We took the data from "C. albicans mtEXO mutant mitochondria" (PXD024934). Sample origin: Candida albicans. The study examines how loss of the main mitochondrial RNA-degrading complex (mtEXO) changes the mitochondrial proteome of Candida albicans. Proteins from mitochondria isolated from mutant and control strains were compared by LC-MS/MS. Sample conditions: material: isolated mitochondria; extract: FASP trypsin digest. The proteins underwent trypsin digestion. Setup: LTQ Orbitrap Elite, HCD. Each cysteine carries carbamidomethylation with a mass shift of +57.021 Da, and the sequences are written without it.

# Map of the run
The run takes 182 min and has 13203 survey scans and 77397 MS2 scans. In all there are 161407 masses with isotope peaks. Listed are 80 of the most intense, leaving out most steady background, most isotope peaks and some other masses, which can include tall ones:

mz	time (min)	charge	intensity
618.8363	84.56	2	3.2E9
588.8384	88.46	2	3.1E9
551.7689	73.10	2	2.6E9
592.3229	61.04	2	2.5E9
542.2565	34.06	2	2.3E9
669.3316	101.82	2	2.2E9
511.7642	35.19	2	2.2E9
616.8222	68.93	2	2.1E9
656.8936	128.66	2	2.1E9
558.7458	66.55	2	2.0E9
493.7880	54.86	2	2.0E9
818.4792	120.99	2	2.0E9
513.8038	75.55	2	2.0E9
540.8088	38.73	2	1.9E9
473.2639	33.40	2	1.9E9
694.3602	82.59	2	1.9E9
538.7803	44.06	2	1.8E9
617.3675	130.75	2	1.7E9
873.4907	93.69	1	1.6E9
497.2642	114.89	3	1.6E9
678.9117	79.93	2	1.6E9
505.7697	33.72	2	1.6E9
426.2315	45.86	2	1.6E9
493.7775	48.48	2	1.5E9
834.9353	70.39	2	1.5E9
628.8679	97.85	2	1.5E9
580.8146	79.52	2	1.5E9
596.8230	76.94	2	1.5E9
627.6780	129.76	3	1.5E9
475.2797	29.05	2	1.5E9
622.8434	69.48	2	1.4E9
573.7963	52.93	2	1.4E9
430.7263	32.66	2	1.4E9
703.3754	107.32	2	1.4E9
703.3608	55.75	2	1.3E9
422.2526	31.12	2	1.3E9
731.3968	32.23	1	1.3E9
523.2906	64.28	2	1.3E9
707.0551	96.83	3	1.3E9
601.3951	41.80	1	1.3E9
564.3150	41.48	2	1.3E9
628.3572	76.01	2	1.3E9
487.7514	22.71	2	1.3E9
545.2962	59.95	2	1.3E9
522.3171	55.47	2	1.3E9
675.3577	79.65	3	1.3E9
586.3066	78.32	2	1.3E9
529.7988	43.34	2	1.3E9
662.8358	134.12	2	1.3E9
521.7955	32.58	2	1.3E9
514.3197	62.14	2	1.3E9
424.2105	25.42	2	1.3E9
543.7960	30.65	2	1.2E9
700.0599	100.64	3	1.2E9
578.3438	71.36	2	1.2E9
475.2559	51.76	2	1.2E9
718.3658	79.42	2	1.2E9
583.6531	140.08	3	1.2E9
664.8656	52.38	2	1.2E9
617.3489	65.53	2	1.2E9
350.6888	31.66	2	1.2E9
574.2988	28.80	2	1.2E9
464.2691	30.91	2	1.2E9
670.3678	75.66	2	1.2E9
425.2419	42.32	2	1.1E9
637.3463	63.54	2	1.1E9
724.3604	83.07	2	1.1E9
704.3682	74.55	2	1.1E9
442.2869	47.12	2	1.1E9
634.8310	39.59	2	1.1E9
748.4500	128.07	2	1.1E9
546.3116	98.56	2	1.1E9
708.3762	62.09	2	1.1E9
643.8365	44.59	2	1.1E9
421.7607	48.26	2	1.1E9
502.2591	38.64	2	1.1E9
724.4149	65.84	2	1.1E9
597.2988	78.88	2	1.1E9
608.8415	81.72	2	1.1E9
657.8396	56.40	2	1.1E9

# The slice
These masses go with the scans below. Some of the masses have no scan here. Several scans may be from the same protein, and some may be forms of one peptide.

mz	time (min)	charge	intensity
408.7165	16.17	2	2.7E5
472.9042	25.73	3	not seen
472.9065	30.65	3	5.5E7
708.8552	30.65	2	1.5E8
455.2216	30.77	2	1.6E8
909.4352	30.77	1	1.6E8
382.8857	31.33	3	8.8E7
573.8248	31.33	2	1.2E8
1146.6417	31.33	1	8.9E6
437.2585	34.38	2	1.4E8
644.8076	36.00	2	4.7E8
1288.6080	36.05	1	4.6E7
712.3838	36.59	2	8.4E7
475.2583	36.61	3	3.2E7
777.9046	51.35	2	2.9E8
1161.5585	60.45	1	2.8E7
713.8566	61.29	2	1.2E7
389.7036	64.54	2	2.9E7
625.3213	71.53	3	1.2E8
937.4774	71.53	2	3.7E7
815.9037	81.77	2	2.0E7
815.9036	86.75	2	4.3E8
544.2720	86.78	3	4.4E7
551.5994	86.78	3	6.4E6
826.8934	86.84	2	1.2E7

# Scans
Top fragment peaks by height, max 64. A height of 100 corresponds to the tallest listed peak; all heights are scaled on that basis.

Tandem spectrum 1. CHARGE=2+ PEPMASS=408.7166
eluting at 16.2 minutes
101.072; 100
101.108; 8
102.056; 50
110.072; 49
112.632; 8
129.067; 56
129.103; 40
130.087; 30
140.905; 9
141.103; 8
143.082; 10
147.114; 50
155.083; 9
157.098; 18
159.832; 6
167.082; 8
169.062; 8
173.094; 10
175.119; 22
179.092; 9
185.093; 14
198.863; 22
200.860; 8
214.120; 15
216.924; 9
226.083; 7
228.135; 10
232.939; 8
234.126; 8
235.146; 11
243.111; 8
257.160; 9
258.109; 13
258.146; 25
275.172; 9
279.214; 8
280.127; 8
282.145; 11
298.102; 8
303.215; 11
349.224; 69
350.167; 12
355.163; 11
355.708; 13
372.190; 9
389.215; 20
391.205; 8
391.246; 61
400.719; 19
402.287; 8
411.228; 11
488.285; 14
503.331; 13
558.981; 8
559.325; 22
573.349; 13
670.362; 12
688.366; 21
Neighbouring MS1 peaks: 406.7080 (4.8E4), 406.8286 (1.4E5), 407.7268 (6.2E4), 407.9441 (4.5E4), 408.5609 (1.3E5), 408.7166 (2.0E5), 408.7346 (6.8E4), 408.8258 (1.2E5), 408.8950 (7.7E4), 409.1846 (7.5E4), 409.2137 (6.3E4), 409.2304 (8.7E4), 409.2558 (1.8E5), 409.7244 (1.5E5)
Peak assignments: y1 at 147.114; y2 at 275.172; y3 at 389.215; y4 at 488.285; y5 at 559.325; y6 at 688.366; b2 at 129.067; b3 at 258.109; y1-H2O at 129.103; y1-NH3 at 130.087; y2-H2O at 257.160; y2-NH3 at 258.146; y3-NH3 at 372.190; y6-H2O at 670.362; a2 at 101.072; imm(K) at 101.108; imm(E) at 102.056
Match: GAEAVNQK (very strong)

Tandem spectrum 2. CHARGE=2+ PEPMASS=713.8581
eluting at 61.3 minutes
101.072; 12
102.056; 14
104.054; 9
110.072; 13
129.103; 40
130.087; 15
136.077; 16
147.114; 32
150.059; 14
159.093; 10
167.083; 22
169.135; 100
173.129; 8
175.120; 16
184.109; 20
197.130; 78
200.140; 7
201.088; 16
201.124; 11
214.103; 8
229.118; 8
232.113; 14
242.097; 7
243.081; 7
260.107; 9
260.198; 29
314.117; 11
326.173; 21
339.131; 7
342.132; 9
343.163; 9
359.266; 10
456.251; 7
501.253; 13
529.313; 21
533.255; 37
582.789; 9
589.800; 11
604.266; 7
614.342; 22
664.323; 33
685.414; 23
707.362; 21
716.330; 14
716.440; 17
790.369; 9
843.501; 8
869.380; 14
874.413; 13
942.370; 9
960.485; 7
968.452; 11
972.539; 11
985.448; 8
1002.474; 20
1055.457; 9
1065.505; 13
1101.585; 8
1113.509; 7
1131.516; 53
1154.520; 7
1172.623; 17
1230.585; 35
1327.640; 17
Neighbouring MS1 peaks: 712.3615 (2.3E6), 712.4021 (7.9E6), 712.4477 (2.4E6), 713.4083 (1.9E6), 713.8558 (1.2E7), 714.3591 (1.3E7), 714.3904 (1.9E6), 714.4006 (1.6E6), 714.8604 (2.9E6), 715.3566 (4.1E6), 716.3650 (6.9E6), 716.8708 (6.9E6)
Peak assignments: y1 at 150.059; y5 at 604.266; y7 at 874.413; y8 at 1002.474; y9 at 1131.516; y10 at 1230.585; y11 at 1327.640; y11++ at 664.323; b2 at 197.130; b10++ at 582.789; y8-NH3 at 985.448; y9-H2O at 1113.509; a2 at 169.135; int PVE at 326.173; int PED at 342.132; imm(Q) at 101.072; imm(E) at 102.056; imm(M) at 104.054
Match: VPVEQNRPEDLM (very strong)

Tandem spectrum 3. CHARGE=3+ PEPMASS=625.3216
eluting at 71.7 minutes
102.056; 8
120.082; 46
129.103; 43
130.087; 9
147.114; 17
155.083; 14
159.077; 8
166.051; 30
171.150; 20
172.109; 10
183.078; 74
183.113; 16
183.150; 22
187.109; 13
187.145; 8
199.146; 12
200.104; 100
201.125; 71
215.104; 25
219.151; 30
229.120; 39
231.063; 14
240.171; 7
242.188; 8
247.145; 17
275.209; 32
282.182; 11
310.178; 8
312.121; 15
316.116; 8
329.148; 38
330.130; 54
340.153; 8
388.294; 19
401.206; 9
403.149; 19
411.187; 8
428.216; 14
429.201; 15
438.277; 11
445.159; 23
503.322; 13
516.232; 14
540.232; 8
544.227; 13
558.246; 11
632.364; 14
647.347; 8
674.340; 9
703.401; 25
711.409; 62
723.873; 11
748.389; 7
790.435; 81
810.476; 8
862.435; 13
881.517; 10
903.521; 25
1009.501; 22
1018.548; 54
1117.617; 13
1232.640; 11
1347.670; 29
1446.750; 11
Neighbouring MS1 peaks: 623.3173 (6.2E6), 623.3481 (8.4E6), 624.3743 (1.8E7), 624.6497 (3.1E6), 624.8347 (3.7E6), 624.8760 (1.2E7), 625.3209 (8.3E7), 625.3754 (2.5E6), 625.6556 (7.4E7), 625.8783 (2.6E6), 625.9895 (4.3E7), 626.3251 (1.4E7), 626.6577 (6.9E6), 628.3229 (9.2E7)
Peak assignments: y1 at 147.114; y2 at 275.209; y3 at 388.294; y4 at 503.322; y5 at 632.364; y6 at 703.401; y7 at 790.435; y8 at 903.521; y9 at 1018.548; y10 at 1117.617; y11 at 1232.640; y12 at 1347.670; y12++ at 674.340; y13 at 1446.750; y13++ at 723.873; b2 at 200.104; b3 at 329.148; b4 at 428.216; y1-H2O at 129.103; y1-NH3 at 130.087; b2-NH3 at 183.078; b3-NH3 at 312.121; b4-NH3 at 411.187; a2 at 172.109; int SA at 159.077; int VV-CO at 171.150; int IS-H2O at 183.113; int VD-CO at 187.109; int VV at 199.146; int IS at 201.125; int VD at 215.104; int EV at 229.120; int DD at 231.063; int IK at 242.188; int AED at 316.116; int VDD at 330.130; int ISAE at 401.206; int SAED at 403.149; int VVDD at 429.201; int DDVD at 445.159; imm(E) at 102.056
Match: AQEVVDDVDISAEDIKK (very strong)
Likely interfering peptide: VGPIAVPPGEAIK, 2+, precursor 624.37. Ions: b5 at 438.277; y7 at 711.409; y8 at 810.476; y9 at 881.517

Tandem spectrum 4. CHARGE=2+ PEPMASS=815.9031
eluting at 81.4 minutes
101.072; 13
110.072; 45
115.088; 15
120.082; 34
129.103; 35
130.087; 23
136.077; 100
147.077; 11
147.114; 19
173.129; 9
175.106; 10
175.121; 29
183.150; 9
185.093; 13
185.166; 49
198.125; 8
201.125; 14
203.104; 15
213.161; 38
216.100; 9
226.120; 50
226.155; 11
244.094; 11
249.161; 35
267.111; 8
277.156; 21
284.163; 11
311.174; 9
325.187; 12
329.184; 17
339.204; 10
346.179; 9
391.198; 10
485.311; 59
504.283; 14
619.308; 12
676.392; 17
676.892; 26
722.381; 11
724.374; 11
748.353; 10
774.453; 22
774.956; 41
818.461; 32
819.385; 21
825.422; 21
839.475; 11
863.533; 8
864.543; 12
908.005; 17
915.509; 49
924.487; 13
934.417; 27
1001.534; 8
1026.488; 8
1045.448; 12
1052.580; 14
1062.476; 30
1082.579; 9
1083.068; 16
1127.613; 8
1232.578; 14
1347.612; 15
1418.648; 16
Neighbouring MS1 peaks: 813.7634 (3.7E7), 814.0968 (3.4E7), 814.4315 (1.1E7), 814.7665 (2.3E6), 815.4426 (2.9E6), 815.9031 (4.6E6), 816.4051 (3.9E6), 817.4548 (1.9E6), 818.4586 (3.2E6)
Peak assignments: y1 at 175.121; y3 at 391.198; y4 at 504.283; y5 at 619.308; y6 at 748.353; y7 at 819.385; y8 at 934.417; y9 at 1062.476; y11 at 1232.578; y12 at 1347.612; y13 at 1418.648; b2 at 213.161; y9-NH3 at 1045.448; a2 at 185.166; int ADG at 244.094; imm(Q) at 101.072
Match: VLADGIQDAEDLSER (very strong)

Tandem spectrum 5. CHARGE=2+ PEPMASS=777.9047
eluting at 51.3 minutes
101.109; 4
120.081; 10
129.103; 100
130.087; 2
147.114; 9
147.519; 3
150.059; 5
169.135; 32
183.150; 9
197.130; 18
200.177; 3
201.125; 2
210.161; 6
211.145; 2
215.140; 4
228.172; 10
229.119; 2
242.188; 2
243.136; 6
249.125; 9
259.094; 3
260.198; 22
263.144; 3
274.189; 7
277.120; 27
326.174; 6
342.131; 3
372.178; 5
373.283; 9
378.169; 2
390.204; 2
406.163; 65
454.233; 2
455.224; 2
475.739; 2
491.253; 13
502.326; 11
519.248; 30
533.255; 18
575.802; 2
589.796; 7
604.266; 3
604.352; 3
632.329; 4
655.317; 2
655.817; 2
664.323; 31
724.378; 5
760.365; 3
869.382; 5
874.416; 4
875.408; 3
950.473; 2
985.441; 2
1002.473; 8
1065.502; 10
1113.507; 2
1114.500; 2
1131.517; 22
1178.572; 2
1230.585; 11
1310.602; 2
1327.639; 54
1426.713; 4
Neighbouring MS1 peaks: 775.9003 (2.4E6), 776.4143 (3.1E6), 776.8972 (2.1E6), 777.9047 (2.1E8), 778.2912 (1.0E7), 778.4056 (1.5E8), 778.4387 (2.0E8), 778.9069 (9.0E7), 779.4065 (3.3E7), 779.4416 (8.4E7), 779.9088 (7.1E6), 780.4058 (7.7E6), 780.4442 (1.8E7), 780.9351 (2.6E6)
Relative to scan 2, this peptide measures about 128.09 Da heavier. Recurring here: scan 2's y1, y5, y7, y8, y9, y10, y11 and y11++.
Peak assignments: y1 at 150.059; y2 at 263.144; y3 at 378.169; y5 at 604.266; y6 at 760.365; y7 at 874.416; y8 at 1002.473; y9 at 1131.517; y10 at 1230.585; y11 at 1327.639; y11++ at 664.323; y12 at 1426.713; b2 at 228.172; y6-NH3++ at 372.178; y8-NH3 at 985.441; y9-H2O at 1113.507; y9-NH3 at 1114.500; y11-NH3 at 1310.602; y11-H2O++ at 655.317; b2-H2O at 210.161; b2-NH3 at 211.145; a1 at 101.109; a2 at 200.177; int PVE at 326.174; int PED at 342.131; int PVEQ at 454.233; int PVEQNR at 724.378; y11-H2O++ iso1 at 655.817
Match: KVPVEQNRPEDLM (very strong)

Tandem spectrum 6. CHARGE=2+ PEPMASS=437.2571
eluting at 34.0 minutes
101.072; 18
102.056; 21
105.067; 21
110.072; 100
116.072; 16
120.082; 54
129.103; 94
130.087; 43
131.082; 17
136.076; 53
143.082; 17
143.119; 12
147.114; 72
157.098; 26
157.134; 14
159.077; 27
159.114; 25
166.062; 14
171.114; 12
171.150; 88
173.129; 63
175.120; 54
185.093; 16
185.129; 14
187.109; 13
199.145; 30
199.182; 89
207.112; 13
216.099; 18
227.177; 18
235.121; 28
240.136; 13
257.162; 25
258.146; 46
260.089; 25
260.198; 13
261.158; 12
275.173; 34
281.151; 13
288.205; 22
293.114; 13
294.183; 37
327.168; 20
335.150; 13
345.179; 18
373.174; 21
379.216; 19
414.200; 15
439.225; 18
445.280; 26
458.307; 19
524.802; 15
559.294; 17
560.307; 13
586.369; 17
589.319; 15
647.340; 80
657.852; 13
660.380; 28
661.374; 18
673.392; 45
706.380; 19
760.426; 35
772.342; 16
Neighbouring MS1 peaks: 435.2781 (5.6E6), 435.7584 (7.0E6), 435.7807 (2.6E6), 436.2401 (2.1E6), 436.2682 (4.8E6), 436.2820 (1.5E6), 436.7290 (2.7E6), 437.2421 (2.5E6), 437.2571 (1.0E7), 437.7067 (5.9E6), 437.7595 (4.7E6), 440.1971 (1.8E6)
Peak assignments: y1 at 147.114; y2 at 275.173; y4 at 445.280; y5 at 560.307; y6 at 647.340; y7 at 760.426; b2 at 227.177; y1-H2O at 129.103; y1-NH3 at 130.087; y2-H2O at 257.162; y2-NH3 at 258.146; a2 at 199.182; int SDG at 260.089; int LSDG at 373.174; int DGIQ at 414.200; imm(Q) at 101.072
Match: ILSDGIQK (very strong)

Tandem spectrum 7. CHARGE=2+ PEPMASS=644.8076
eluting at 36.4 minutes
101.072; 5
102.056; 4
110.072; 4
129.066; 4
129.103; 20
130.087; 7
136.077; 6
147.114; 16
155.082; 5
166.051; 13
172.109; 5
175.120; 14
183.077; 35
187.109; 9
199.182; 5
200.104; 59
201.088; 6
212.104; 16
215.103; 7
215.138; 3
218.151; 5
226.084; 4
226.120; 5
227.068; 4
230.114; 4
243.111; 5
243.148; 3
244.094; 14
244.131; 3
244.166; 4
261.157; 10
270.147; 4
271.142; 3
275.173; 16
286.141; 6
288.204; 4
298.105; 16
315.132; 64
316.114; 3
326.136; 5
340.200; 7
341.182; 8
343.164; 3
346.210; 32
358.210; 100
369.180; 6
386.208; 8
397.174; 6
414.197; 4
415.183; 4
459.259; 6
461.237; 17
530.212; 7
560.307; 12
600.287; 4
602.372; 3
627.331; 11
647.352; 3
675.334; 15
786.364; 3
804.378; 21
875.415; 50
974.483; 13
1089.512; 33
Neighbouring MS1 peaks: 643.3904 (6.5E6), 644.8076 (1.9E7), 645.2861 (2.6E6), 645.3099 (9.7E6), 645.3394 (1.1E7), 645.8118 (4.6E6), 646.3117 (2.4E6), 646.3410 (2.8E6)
Peak assignments: y1 at 147.114; y2 at 218.151; y3 at 275.173; y4 at 346.210; y5 at 461.237; y6 at 560.307; y7 at 675.334; y8 at 804.378; y9 at 875.415; y10 at 974.483; y11 at 1089.512; b2 at 200.104; b3 at 315.132; b4 at 414.197; y1-H2O at 129.103; y1-NH3 at 130.087; y8-H2O at 786.364; y12-H2O++ at 600.287; b2-NH3 at 183.077; b3-NH3 at 298.105; b4-NH3 at 397.174; a2 at 172.109; a4 at 386.208; int AG at 129.066; int DV-CO at 187.109; int AE at 201.088; int DV at 215.103; int QD at 244.094; int DVA at 286.141; int AED at 316.114; int QDV at 343.164; int DVAE at 415.183; imm(Q) at 101.072; imm(E) at 102.056
Match: AQDVAEDVDAGAK (very strong)

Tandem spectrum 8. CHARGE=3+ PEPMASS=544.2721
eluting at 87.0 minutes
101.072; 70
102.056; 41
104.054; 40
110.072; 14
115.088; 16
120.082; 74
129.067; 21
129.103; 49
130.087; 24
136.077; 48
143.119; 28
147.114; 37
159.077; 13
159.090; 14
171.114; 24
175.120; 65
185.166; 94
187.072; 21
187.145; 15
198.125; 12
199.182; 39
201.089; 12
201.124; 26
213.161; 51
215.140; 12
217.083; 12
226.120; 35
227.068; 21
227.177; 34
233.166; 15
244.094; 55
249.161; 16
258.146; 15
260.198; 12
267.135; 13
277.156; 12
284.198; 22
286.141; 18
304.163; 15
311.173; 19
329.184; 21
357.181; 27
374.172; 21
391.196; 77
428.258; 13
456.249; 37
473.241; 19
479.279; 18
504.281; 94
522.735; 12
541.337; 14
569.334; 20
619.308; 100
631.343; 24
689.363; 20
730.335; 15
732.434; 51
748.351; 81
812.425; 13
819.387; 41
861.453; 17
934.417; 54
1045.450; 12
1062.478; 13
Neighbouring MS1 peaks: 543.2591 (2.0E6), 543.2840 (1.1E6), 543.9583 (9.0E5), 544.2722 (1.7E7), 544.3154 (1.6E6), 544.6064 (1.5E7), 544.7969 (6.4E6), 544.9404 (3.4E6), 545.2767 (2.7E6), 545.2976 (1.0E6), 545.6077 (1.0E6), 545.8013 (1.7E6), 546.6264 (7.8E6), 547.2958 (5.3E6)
Same neutral mass as scan 4, at another charge, but 6 min later. Shared peaks include scan 4's y1, y3, y4, y5, y6, y7, y8 and y9.
Peak assignments: y1 at 175.120; y2 at 304.163; y3 at 391.196; y4 at 504.281; y5 at 619.308; y6 at 748.351; y7 at 819.387; y8 at 934.417; y9 at 1062.478; b2 at 213.161; b3 at 284.198; b5 at 456.249; b6 at 569.334; b8 at 812.425; y3-NH3 at 374.172; y6-H2O at 730.335; y9-NH3 at 1045.450; y9-H2O++ at 522.735; a2 at 185.166; a6 at 541.337; int GI-CO at 143.119; int AD-CO at 159.077; int GI at 171.114; int AD at 187.072; int AE at 201.089; int LS at 201.124; int SE at 217.083; int QD at 244.094; int DGI at 286.141; int IQD at 357.181; imm(Q) at 101.072; imm(E) at 102.056
Match: VLADGIQDAEDLSER (very strong)

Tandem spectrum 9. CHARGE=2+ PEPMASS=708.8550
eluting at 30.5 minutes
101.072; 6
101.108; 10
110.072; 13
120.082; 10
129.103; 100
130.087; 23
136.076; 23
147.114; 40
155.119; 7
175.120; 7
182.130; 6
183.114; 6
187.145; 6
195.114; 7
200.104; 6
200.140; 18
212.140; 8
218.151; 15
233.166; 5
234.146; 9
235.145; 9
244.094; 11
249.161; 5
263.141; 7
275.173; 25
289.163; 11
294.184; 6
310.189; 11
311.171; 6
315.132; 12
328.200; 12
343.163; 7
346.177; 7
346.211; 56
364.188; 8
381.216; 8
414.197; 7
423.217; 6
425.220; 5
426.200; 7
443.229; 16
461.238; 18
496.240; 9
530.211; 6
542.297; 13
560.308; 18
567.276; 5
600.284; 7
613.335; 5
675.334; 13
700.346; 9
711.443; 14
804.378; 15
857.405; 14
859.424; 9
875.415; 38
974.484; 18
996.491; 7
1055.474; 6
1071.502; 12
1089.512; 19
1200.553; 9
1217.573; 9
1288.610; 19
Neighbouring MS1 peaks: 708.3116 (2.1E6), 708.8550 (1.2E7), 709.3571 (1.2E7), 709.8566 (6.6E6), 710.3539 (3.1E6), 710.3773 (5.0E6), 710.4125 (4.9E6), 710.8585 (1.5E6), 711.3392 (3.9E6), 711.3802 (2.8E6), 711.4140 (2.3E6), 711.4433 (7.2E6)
Relative to scan 7, this peptide measures about 128.09 Da heavier. Recurring here: that scan's y4, y5, y6, y7, y8, y9, y10 and y11. Shifted by that mass: scan 7's b2 to 328.200 (b3 here), b3 to 443.229 (b4 here), b4 to 542.297 (b5 here).
Peak assignments: y1 at 147.114; y2 at 218.151; y3 at 275.173; y4 at 346.211; y5 at 461.238; y6 at 560.308; y7 at 675.334; y8 at 804.378; y9 at 875.415; y10 at 974.484; y11 at 1089.512; y12 at 1217.573; y13 at 1288.610; b2 at 200.140; b3 at 328.200; b4 at 443.229; b5 at 542.297; b6 at 613.335; b8 at 857.405; b10 at 1071.502; b12++ at 600.284; y1-H2O at 129.103; y1-NH3 at 130.087; y12-NH3 at 1200.553; b2-H2O at 182.130; b2-NH3 at 183.114; b3-H2O at 310.189; b3-NH3 at 311.171; b4-H2O at 425.220; b4-NH3 at 426.200; a1 at 101.108; precursor-NH3++ at 700.346; int AQ at 200.104; int QD at 244.094; int AQD at 315.132; int QDV at 343.163; int AQDV at 414.197; imm(Q) at 101.072
Match: KAQDVAEDVDAGAK (very strong)

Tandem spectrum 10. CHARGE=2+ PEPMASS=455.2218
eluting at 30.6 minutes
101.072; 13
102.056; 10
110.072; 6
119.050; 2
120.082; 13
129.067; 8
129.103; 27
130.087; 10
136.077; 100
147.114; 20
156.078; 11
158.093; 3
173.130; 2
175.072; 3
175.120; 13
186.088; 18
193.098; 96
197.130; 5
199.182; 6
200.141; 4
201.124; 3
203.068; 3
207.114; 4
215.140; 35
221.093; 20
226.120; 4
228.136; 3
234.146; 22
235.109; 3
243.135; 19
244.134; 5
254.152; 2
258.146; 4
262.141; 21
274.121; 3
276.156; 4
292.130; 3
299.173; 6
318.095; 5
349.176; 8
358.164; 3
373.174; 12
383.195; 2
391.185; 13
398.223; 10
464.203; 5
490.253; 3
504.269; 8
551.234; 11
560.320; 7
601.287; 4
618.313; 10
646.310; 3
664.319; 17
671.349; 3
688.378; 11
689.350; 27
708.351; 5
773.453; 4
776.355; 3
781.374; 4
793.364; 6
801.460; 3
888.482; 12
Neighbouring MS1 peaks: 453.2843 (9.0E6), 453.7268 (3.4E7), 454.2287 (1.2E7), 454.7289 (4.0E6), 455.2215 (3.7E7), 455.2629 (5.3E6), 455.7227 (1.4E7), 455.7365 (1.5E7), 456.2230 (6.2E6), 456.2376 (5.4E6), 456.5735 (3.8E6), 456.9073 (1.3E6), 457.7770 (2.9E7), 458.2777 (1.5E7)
Peak assignments: y1 at 147.114; y2 at 262.141; y3 at 391.185; y4 at 504.269; y5 at 618.313; y6 at 689.350; b2 at 221.093; b3 at 292.130; y1-H2O at 129.103; y1-NH3 at 130.087; y2-H2O at 244.134; y3-H2O at 373.174; y5-NH3 at 601.287; b3-H2O at 274.121; a2 at 193.098; int AN-CO at 158.093; int AN at 186.088; int NL-CO at 200.141; int YA-CO at 207.114; int NL at 228.136; int YA at 235.109; int ANL at 299.173; int LED at 358.164; imm(E) at 102.056; imm(Y) at 136.077
Match: GYANLEDK (very strong)
Likely interfering peptide: LELSDDSK, 2+, precursor 453.73. Ions: y2 at 234.146; b2 at 243.135; y3 at 349.176; y4 at 464.203; y5 at 551.234; y6 at 664.319; y7 at 793.364

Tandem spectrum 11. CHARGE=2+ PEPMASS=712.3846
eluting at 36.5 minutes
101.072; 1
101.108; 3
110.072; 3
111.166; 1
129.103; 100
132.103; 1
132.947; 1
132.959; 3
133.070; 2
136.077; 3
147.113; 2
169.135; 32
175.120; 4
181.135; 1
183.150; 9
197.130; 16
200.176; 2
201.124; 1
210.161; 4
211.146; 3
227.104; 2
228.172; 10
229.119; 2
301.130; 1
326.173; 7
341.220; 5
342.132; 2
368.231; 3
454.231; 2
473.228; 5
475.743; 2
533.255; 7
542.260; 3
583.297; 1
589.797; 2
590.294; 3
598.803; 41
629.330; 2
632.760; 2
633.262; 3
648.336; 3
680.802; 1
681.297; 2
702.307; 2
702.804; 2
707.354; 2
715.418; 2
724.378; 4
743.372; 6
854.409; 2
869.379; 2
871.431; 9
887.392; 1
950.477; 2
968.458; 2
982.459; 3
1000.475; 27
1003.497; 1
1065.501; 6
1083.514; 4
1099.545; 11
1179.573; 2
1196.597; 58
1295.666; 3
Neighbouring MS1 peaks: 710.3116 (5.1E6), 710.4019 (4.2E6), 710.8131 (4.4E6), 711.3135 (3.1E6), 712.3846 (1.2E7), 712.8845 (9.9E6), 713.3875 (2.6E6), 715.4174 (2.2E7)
Relative to scan 5, the neutral mass is about 131.04 Da lighter. The peaks in common include scan 5's b2. Moved by the same mass: scan 5's y2 to 132.103 (y1 here), y5 to 473.228 (y4 here), y6 to 629.330 (y5 here), y7 to 743.372 (y6 here), y8 to 871.431 (y7 here).
Peak assignments: y1 at 132.103; y4 at 473.228; y5 at 629.330; y6 at 743.372; y7 at 871.431; y8 at 1000.475; y9 at 1099.545; y10 at 1196.597; y10++ at 598.803; y11 at 1295.666; y11++ at 648.336; b2 at 228.172; y2-H2O at 229.119; y7-NH3 at 854.409; y8-H2O at 982.459; y10-NH3 at 1179.573; y10-H2O++ at 589.797; y10-NH3++ at 590.294; b2-H2O at 210.161; b2-NH3 at 211.146; a1 at 101.108; a2 at 200.176; int VP-CO at 169.135; int VP at 197.130; int PE at 227.104; int PVE at 326.173; int PED at 342.132; int PVEQ at 454.231; int PVEQNR at 724.378; imm(Q) at 101.072
Match: KVPVEQNRPEDL (very strong)

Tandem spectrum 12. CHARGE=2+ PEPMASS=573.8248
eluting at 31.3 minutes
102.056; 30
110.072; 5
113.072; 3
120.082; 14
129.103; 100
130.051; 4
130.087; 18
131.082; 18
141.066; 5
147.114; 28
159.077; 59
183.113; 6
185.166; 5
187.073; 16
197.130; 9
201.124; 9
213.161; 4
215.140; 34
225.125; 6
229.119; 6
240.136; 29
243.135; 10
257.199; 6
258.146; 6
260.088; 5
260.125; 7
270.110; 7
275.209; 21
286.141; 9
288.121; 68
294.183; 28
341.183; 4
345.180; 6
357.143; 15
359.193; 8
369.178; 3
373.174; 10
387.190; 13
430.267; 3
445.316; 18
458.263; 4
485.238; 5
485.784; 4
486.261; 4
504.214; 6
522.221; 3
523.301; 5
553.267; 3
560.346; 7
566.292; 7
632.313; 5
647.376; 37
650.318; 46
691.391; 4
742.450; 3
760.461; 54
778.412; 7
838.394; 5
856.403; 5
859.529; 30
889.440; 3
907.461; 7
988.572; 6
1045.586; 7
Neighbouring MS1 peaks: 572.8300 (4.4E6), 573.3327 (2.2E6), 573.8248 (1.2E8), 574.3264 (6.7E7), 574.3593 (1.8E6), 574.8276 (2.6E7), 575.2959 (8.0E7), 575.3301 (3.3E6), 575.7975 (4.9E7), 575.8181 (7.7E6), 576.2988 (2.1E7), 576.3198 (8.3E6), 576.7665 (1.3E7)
Peak assignments: y1 at 147.114; y2 at 275.209; y4 at 445.316; y5 at 560.346; y6 at 647.376; y7 at 760.461; y8 at 859.529; y8++ at 430.267; y9 at 988.572; y10 at 1045.586; y10++ at 523.301; b2 at 159.077; b3 at 288.121; b4 at 387.190; y1-H2O at 129.103; y1-NH3 at 130.087; y2-H2O at 257.199; y7-H2O at 742.450; y9-H2O++ at 485.784; b2-H2O at 141.066; b3-H2O at 270.110; b4-H2O at 369.178; a2 at 131.082; a3 at 260.125; a4 at 359.193; int LS-H2O at 183.113; int VL-CO at 185.166; int GE at 187.073; int LS at 201.124; int VL at 213.161; int EV at 229.119; int SDG at 260.088; int GEV at 286.141; int LSDG at 373.174; imm(E) at 102.056
Match: TGEVLSDGIKK (very strong)

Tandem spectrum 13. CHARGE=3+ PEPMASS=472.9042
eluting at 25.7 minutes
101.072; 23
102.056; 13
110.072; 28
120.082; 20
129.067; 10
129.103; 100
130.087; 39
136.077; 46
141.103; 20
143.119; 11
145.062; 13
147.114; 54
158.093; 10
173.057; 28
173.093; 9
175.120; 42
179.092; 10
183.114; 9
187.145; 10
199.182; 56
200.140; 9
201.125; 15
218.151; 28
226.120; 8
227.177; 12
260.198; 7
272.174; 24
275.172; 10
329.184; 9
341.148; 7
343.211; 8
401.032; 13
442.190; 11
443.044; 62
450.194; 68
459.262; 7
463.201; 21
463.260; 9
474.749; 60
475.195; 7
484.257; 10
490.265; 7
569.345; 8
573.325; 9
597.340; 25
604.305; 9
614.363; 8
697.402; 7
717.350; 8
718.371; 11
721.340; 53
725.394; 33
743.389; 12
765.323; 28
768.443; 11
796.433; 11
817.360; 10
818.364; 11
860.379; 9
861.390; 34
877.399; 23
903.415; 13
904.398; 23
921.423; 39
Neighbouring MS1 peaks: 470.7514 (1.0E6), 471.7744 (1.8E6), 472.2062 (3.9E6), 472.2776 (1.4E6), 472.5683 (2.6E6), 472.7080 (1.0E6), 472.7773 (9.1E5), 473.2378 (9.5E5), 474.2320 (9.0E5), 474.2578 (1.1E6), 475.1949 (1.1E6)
Same neutral mass as scan 9, at another charge, but 5 min earlier. Recurring here: that scan's b2, y1, y2 and y3.
Peak assignments: y1 at 147.114; y2 at 218.151; y3 at 275.172; b2 at 200.140; y1-H2O at 129.103; y1-NH3 at 130.087; y2-NH3 at 201.125; y4-NH3 at 329.184; b2-NH3 at 183.114; imm(Q) at 101.072; imm(E) at 102.056
Match: KAQDVAEDVDAGAK (strong)

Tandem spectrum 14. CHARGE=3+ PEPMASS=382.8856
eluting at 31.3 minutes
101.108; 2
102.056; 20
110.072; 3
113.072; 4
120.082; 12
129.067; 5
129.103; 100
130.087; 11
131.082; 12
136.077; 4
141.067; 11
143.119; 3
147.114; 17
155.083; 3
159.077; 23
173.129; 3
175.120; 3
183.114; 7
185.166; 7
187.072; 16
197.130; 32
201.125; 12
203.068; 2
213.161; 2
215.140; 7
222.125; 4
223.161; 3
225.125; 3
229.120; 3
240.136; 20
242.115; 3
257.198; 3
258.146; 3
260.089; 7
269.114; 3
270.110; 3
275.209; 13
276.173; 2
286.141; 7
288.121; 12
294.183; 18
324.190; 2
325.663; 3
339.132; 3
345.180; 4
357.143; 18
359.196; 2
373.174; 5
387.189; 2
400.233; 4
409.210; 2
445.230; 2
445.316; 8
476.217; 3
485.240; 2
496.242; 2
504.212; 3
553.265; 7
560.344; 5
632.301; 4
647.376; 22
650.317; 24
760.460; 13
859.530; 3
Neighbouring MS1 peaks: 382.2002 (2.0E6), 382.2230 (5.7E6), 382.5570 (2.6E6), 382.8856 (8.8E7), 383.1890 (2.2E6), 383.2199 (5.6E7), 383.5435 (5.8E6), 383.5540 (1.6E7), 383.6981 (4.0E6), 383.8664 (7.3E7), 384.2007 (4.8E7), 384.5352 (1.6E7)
The same neutral mass as scan 12, at another charge and at about the same time. The peaks in common include scan 12's b4, y1, y2, y4, y5, y6, y7 and y8.
Peak assignments: y1 at 147.114; y2 at 275.209; y4 at 445.316; y4++ at 223.161; y5 at 560.344; y6 at 647.376; y6++ at 324.190; y7 at 760.460; y8 at 859.530; b2 at 159.077; b3 at 288.121; b4 at 387.189; y1-H2O at 129.103; y1-NH3 at 130.087; y2-H2O at 257.198; b2-H2O at 141.067; b3-H2O at 270.110; a2 at 131.082; a4 at 359.196; int SDG at 260.089; int GEV at 286.141; int LSDG at 373.174; imm(K) at 101.108; imm(E) at 102.056
Match: TGEVLSDGIKK (very strong)
Likely interfering peptide: ELEKPGSDFK, 3+, precursor 383.87. Ions: y2 at 294.183; y3 at 409.210; y4 at 496.242; y5 at 553.265; y6 at 650.317

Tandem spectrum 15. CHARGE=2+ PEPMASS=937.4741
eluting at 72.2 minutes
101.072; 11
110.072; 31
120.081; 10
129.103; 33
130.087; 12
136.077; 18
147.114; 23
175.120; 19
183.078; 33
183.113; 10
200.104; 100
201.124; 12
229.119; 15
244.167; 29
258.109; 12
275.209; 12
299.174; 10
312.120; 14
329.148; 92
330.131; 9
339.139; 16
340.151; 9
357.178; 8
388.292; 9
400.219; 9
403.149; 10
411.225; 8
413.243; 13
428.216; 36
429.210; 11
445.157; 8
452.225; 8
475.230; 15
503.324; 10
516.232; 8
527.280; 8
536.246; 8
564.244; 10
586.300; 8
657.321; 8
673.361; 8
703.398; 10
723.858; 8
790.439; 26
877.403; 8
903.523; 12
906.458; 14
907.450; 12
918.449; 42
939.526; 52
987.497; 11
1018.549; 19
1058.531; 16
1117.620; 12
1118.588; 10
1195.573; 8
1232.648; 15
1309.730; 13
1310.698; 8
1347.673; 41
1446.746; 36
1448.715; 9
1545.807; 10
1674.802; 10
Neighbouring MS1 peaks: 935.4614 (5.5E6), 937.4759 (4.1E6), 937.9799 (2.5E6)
The same neutral mass as scan 3, at another charge. Recurring here: scan 3's y6, y7, y8, y9, y10, y11, y12 and y13.
Peak assignments: y1 at 147.114; y2 at 275.209; y3 at 388.292; y4 at 503.324; y6 at 703.398; y7 at 790.439; y8 at 903.523; y9 at 1018.549; y10 at 1117.620; y11 at 1232.648; y12 at 1347.673; y13 at 1446.746; y14 at 1545.807; b2 at 200.104; b3 at 329.148; b4 at 428.216; b5 at 527.280; y1-H2O at 129.103; y1-NH3 at 130.087; b2-NH3 at 183.078; b3-NH3 at 312.120; a4 at 400.219; int IS-H2O at 183.113; int IS at 201.124; int EV at 229.119; int QE at 258.109; int VDD at 330.131; int QEV at 357.178; int SAED at 403.149; int DDVD at 445.157; imm(Q) at 101.072
Match: AQEVVDDVDISAEDIKK (very strong)

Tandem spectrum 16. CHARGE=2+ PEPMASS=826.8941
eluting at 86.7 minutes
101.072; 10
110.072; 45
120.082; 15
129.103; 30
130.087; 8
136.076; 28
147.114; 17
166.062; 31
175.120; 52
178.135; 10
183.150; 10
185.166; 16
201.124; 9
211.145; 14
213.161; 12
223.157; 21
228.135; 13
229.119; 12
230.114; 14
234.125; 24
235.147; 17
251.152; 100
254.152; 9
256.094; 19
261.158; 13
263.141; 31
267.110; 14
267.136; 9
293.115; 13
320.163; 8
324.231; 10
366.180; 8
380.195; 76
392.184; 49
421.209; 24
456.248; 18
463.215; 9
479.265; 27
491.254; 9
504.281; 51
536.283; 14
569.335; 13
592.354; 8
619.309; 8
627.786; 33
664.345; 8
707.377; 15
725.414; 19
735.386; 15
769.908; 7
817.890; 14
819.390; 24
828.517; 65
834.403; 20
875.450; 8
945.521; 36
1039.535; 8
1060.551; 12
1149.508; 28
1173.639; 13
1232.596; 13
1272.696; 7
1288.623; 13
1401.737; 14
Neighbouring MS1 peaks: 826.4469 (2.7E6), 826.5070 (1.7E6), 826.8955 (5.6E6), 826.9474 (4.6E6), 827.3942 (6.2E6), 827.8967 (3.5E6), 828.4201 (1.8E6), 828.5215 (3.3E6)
Compared with scan 8, this peptide measures about 21.98 Da heavier. Shared peaks include scan 8's b2, b5, b6, y1, y4, y5 and y7. Shifted by that mass: scan 8's b8 to 834.403.
Peak assignments: y1 at 175.120; y4 at 504.281; y5 at 619.309; y7 at 819.390; y11++ at 627.786; b2 at 213.161; b5 at 456.248; b6 at 569.335; b8 at 834.403; b11 at 1149.508; a2 at 185.166; precursor-H2O++ at 817.890; imm(Q) at 101.072
Match: VLADGIQDAEDLSER + a sodium ion in place of a proton (+21.982 Da) (site open) (strong)

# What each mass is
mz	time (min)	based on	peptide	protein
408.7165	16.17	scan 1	GAEAVNQK	Hinge domain of cleavage stimulation factor subunit 2 family protein (A0A8H6BVK0)
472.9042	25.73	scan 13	KAQDVAEDVDAGAK	Hinge domain of cleavage stimulation factor subunit 2 family protein (A0A8H6BVK0)
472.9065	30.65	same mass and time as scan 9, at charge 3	KAQDVAEDVDAGAK	Hinge domain of cleavage stimulation factor subunit 2 family protein (A0A8H6BVK0)
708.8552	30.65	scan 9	KAQDVAEDVDAGAK	Hinge domain of cleavage stimulation factor subunit 2 family protein (A0A8H6BVK0)
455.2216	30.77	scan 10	GYANLEDK	Hinge domain of cleavage stimulation factor subunit 2 family protein (A0A8H6BVK0)
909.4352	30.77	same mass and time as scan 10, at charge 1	GYANLEDK	Hinge domain of cleavage stimulation factor subunit 2 family protein (A0A8H6BVK0)
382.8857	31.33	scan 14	TGEVLSDGIKK	Hinge domain of cleavage stimulation factor subunit 2 family protein (A0A8H6BVK0)
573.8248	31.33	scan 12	TGEVLSDGIKK	Hinge domain of cleavage stimulation factor subunit 2 family protein (A0A8H6BVK0)
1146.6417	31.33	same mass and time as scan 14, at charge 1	TGEVLSDGIKK	Hinge domain of cleavage stimulation factor subunit 2 family protein (A0A8H6BVK0)
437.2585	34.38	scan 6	ILSDGIQK	Hinge domain of cleavage stimulation factor subunit 2 family protein (A0A8H6BVK0)
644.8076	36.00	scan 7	AQDVAEDVDAGAK	Hinge domain of cleavage stimulation factor subunit 2 family protein (A0A8H6BVK0)
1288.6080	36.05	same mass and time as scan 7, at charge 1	AQDVAEDVDAGAK	Hinge domain of cleavage stimulation factor subunit 2 family protein (A0A8H6BVK0)
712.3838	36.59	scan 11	KVPVEQNRPEDL	Hinge domain of cleavage stimulation factor subunit 2 family protein (A0A8H6BVK0)
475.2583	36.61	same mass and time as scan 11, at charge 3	KVPVEQNRPEDL	Hinge domain of cleavage stimulation factor subunit 2 family protein (A0A8H6BVK0)
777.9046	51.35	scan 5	KVPVEQNRPEDLM	Hinge domain of cleavage stimulation factor subunit 2 family protein (A0A8H6BVK0)
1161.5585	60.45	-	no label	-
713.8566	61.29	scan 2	VPVEQNRPEDLM	Hinge domain of cleavage stimulation factor subunit 2 family protein (A0A8H6BVK0)
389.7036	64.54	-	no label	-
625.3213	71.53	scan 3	AQEVVDDVDISAEDIKK	Hinge domain of cleavage stimulation factor subunit 2 family protein (A0A8H6BVK0)
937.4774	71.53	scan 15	AQEVVDDVDISAEDIKK	Hinge domain of cleavage stimulation factor subunit 2 family protein (A0A8H6BVK0)
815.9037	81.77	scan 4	VLADGIQDAEDLSER	Hinge domain of cleavage stimulation factor subunit 2 family protein (A0A8H6BVK0)
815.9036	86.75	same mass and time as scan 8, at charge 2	VLADGIQDAEDLSER	Hinge domain of cleavage stimulation factor subunit 2 family protein (A0A8H6BVK0)
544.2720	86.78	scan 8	VLADGIQDAEDLSER	Hinge domain of cleavage stimulation factor subunit 2 family protein (A0A8H6BVK0)
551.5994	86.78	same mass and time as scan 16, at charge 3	VLADGIQDAEDLSER and a sodium ion in place of a proton (+21.982 Da), position not fixed by the fragments	Hinge domain of cleavage stimulation factor subunit 2 family protein (A0A8H6BVK0)
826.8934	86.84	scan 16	VLADGIQDAEDLSER, carrying a sodium ion in place of a proton (+21.982 Da) at an undetermined site	Hinge domain of cleavage stimulation factor subunit 2 family protein (A0A8H6BVK0)

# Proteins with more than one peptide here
- Scans 1, 2, 3, 4, 5, 6, 7, 8, 9, 10, 11, 12, 13, 14, 15 and 16: 11 peptides of Hinge domain of cleavage stimulation factor subunit 2 family protein (FOB64_003970, A0A8H6BVK0). These scans cover residues 457-464, 468-492, 501-524, 540-554, 567-574 and 577-589 of its 589 residues.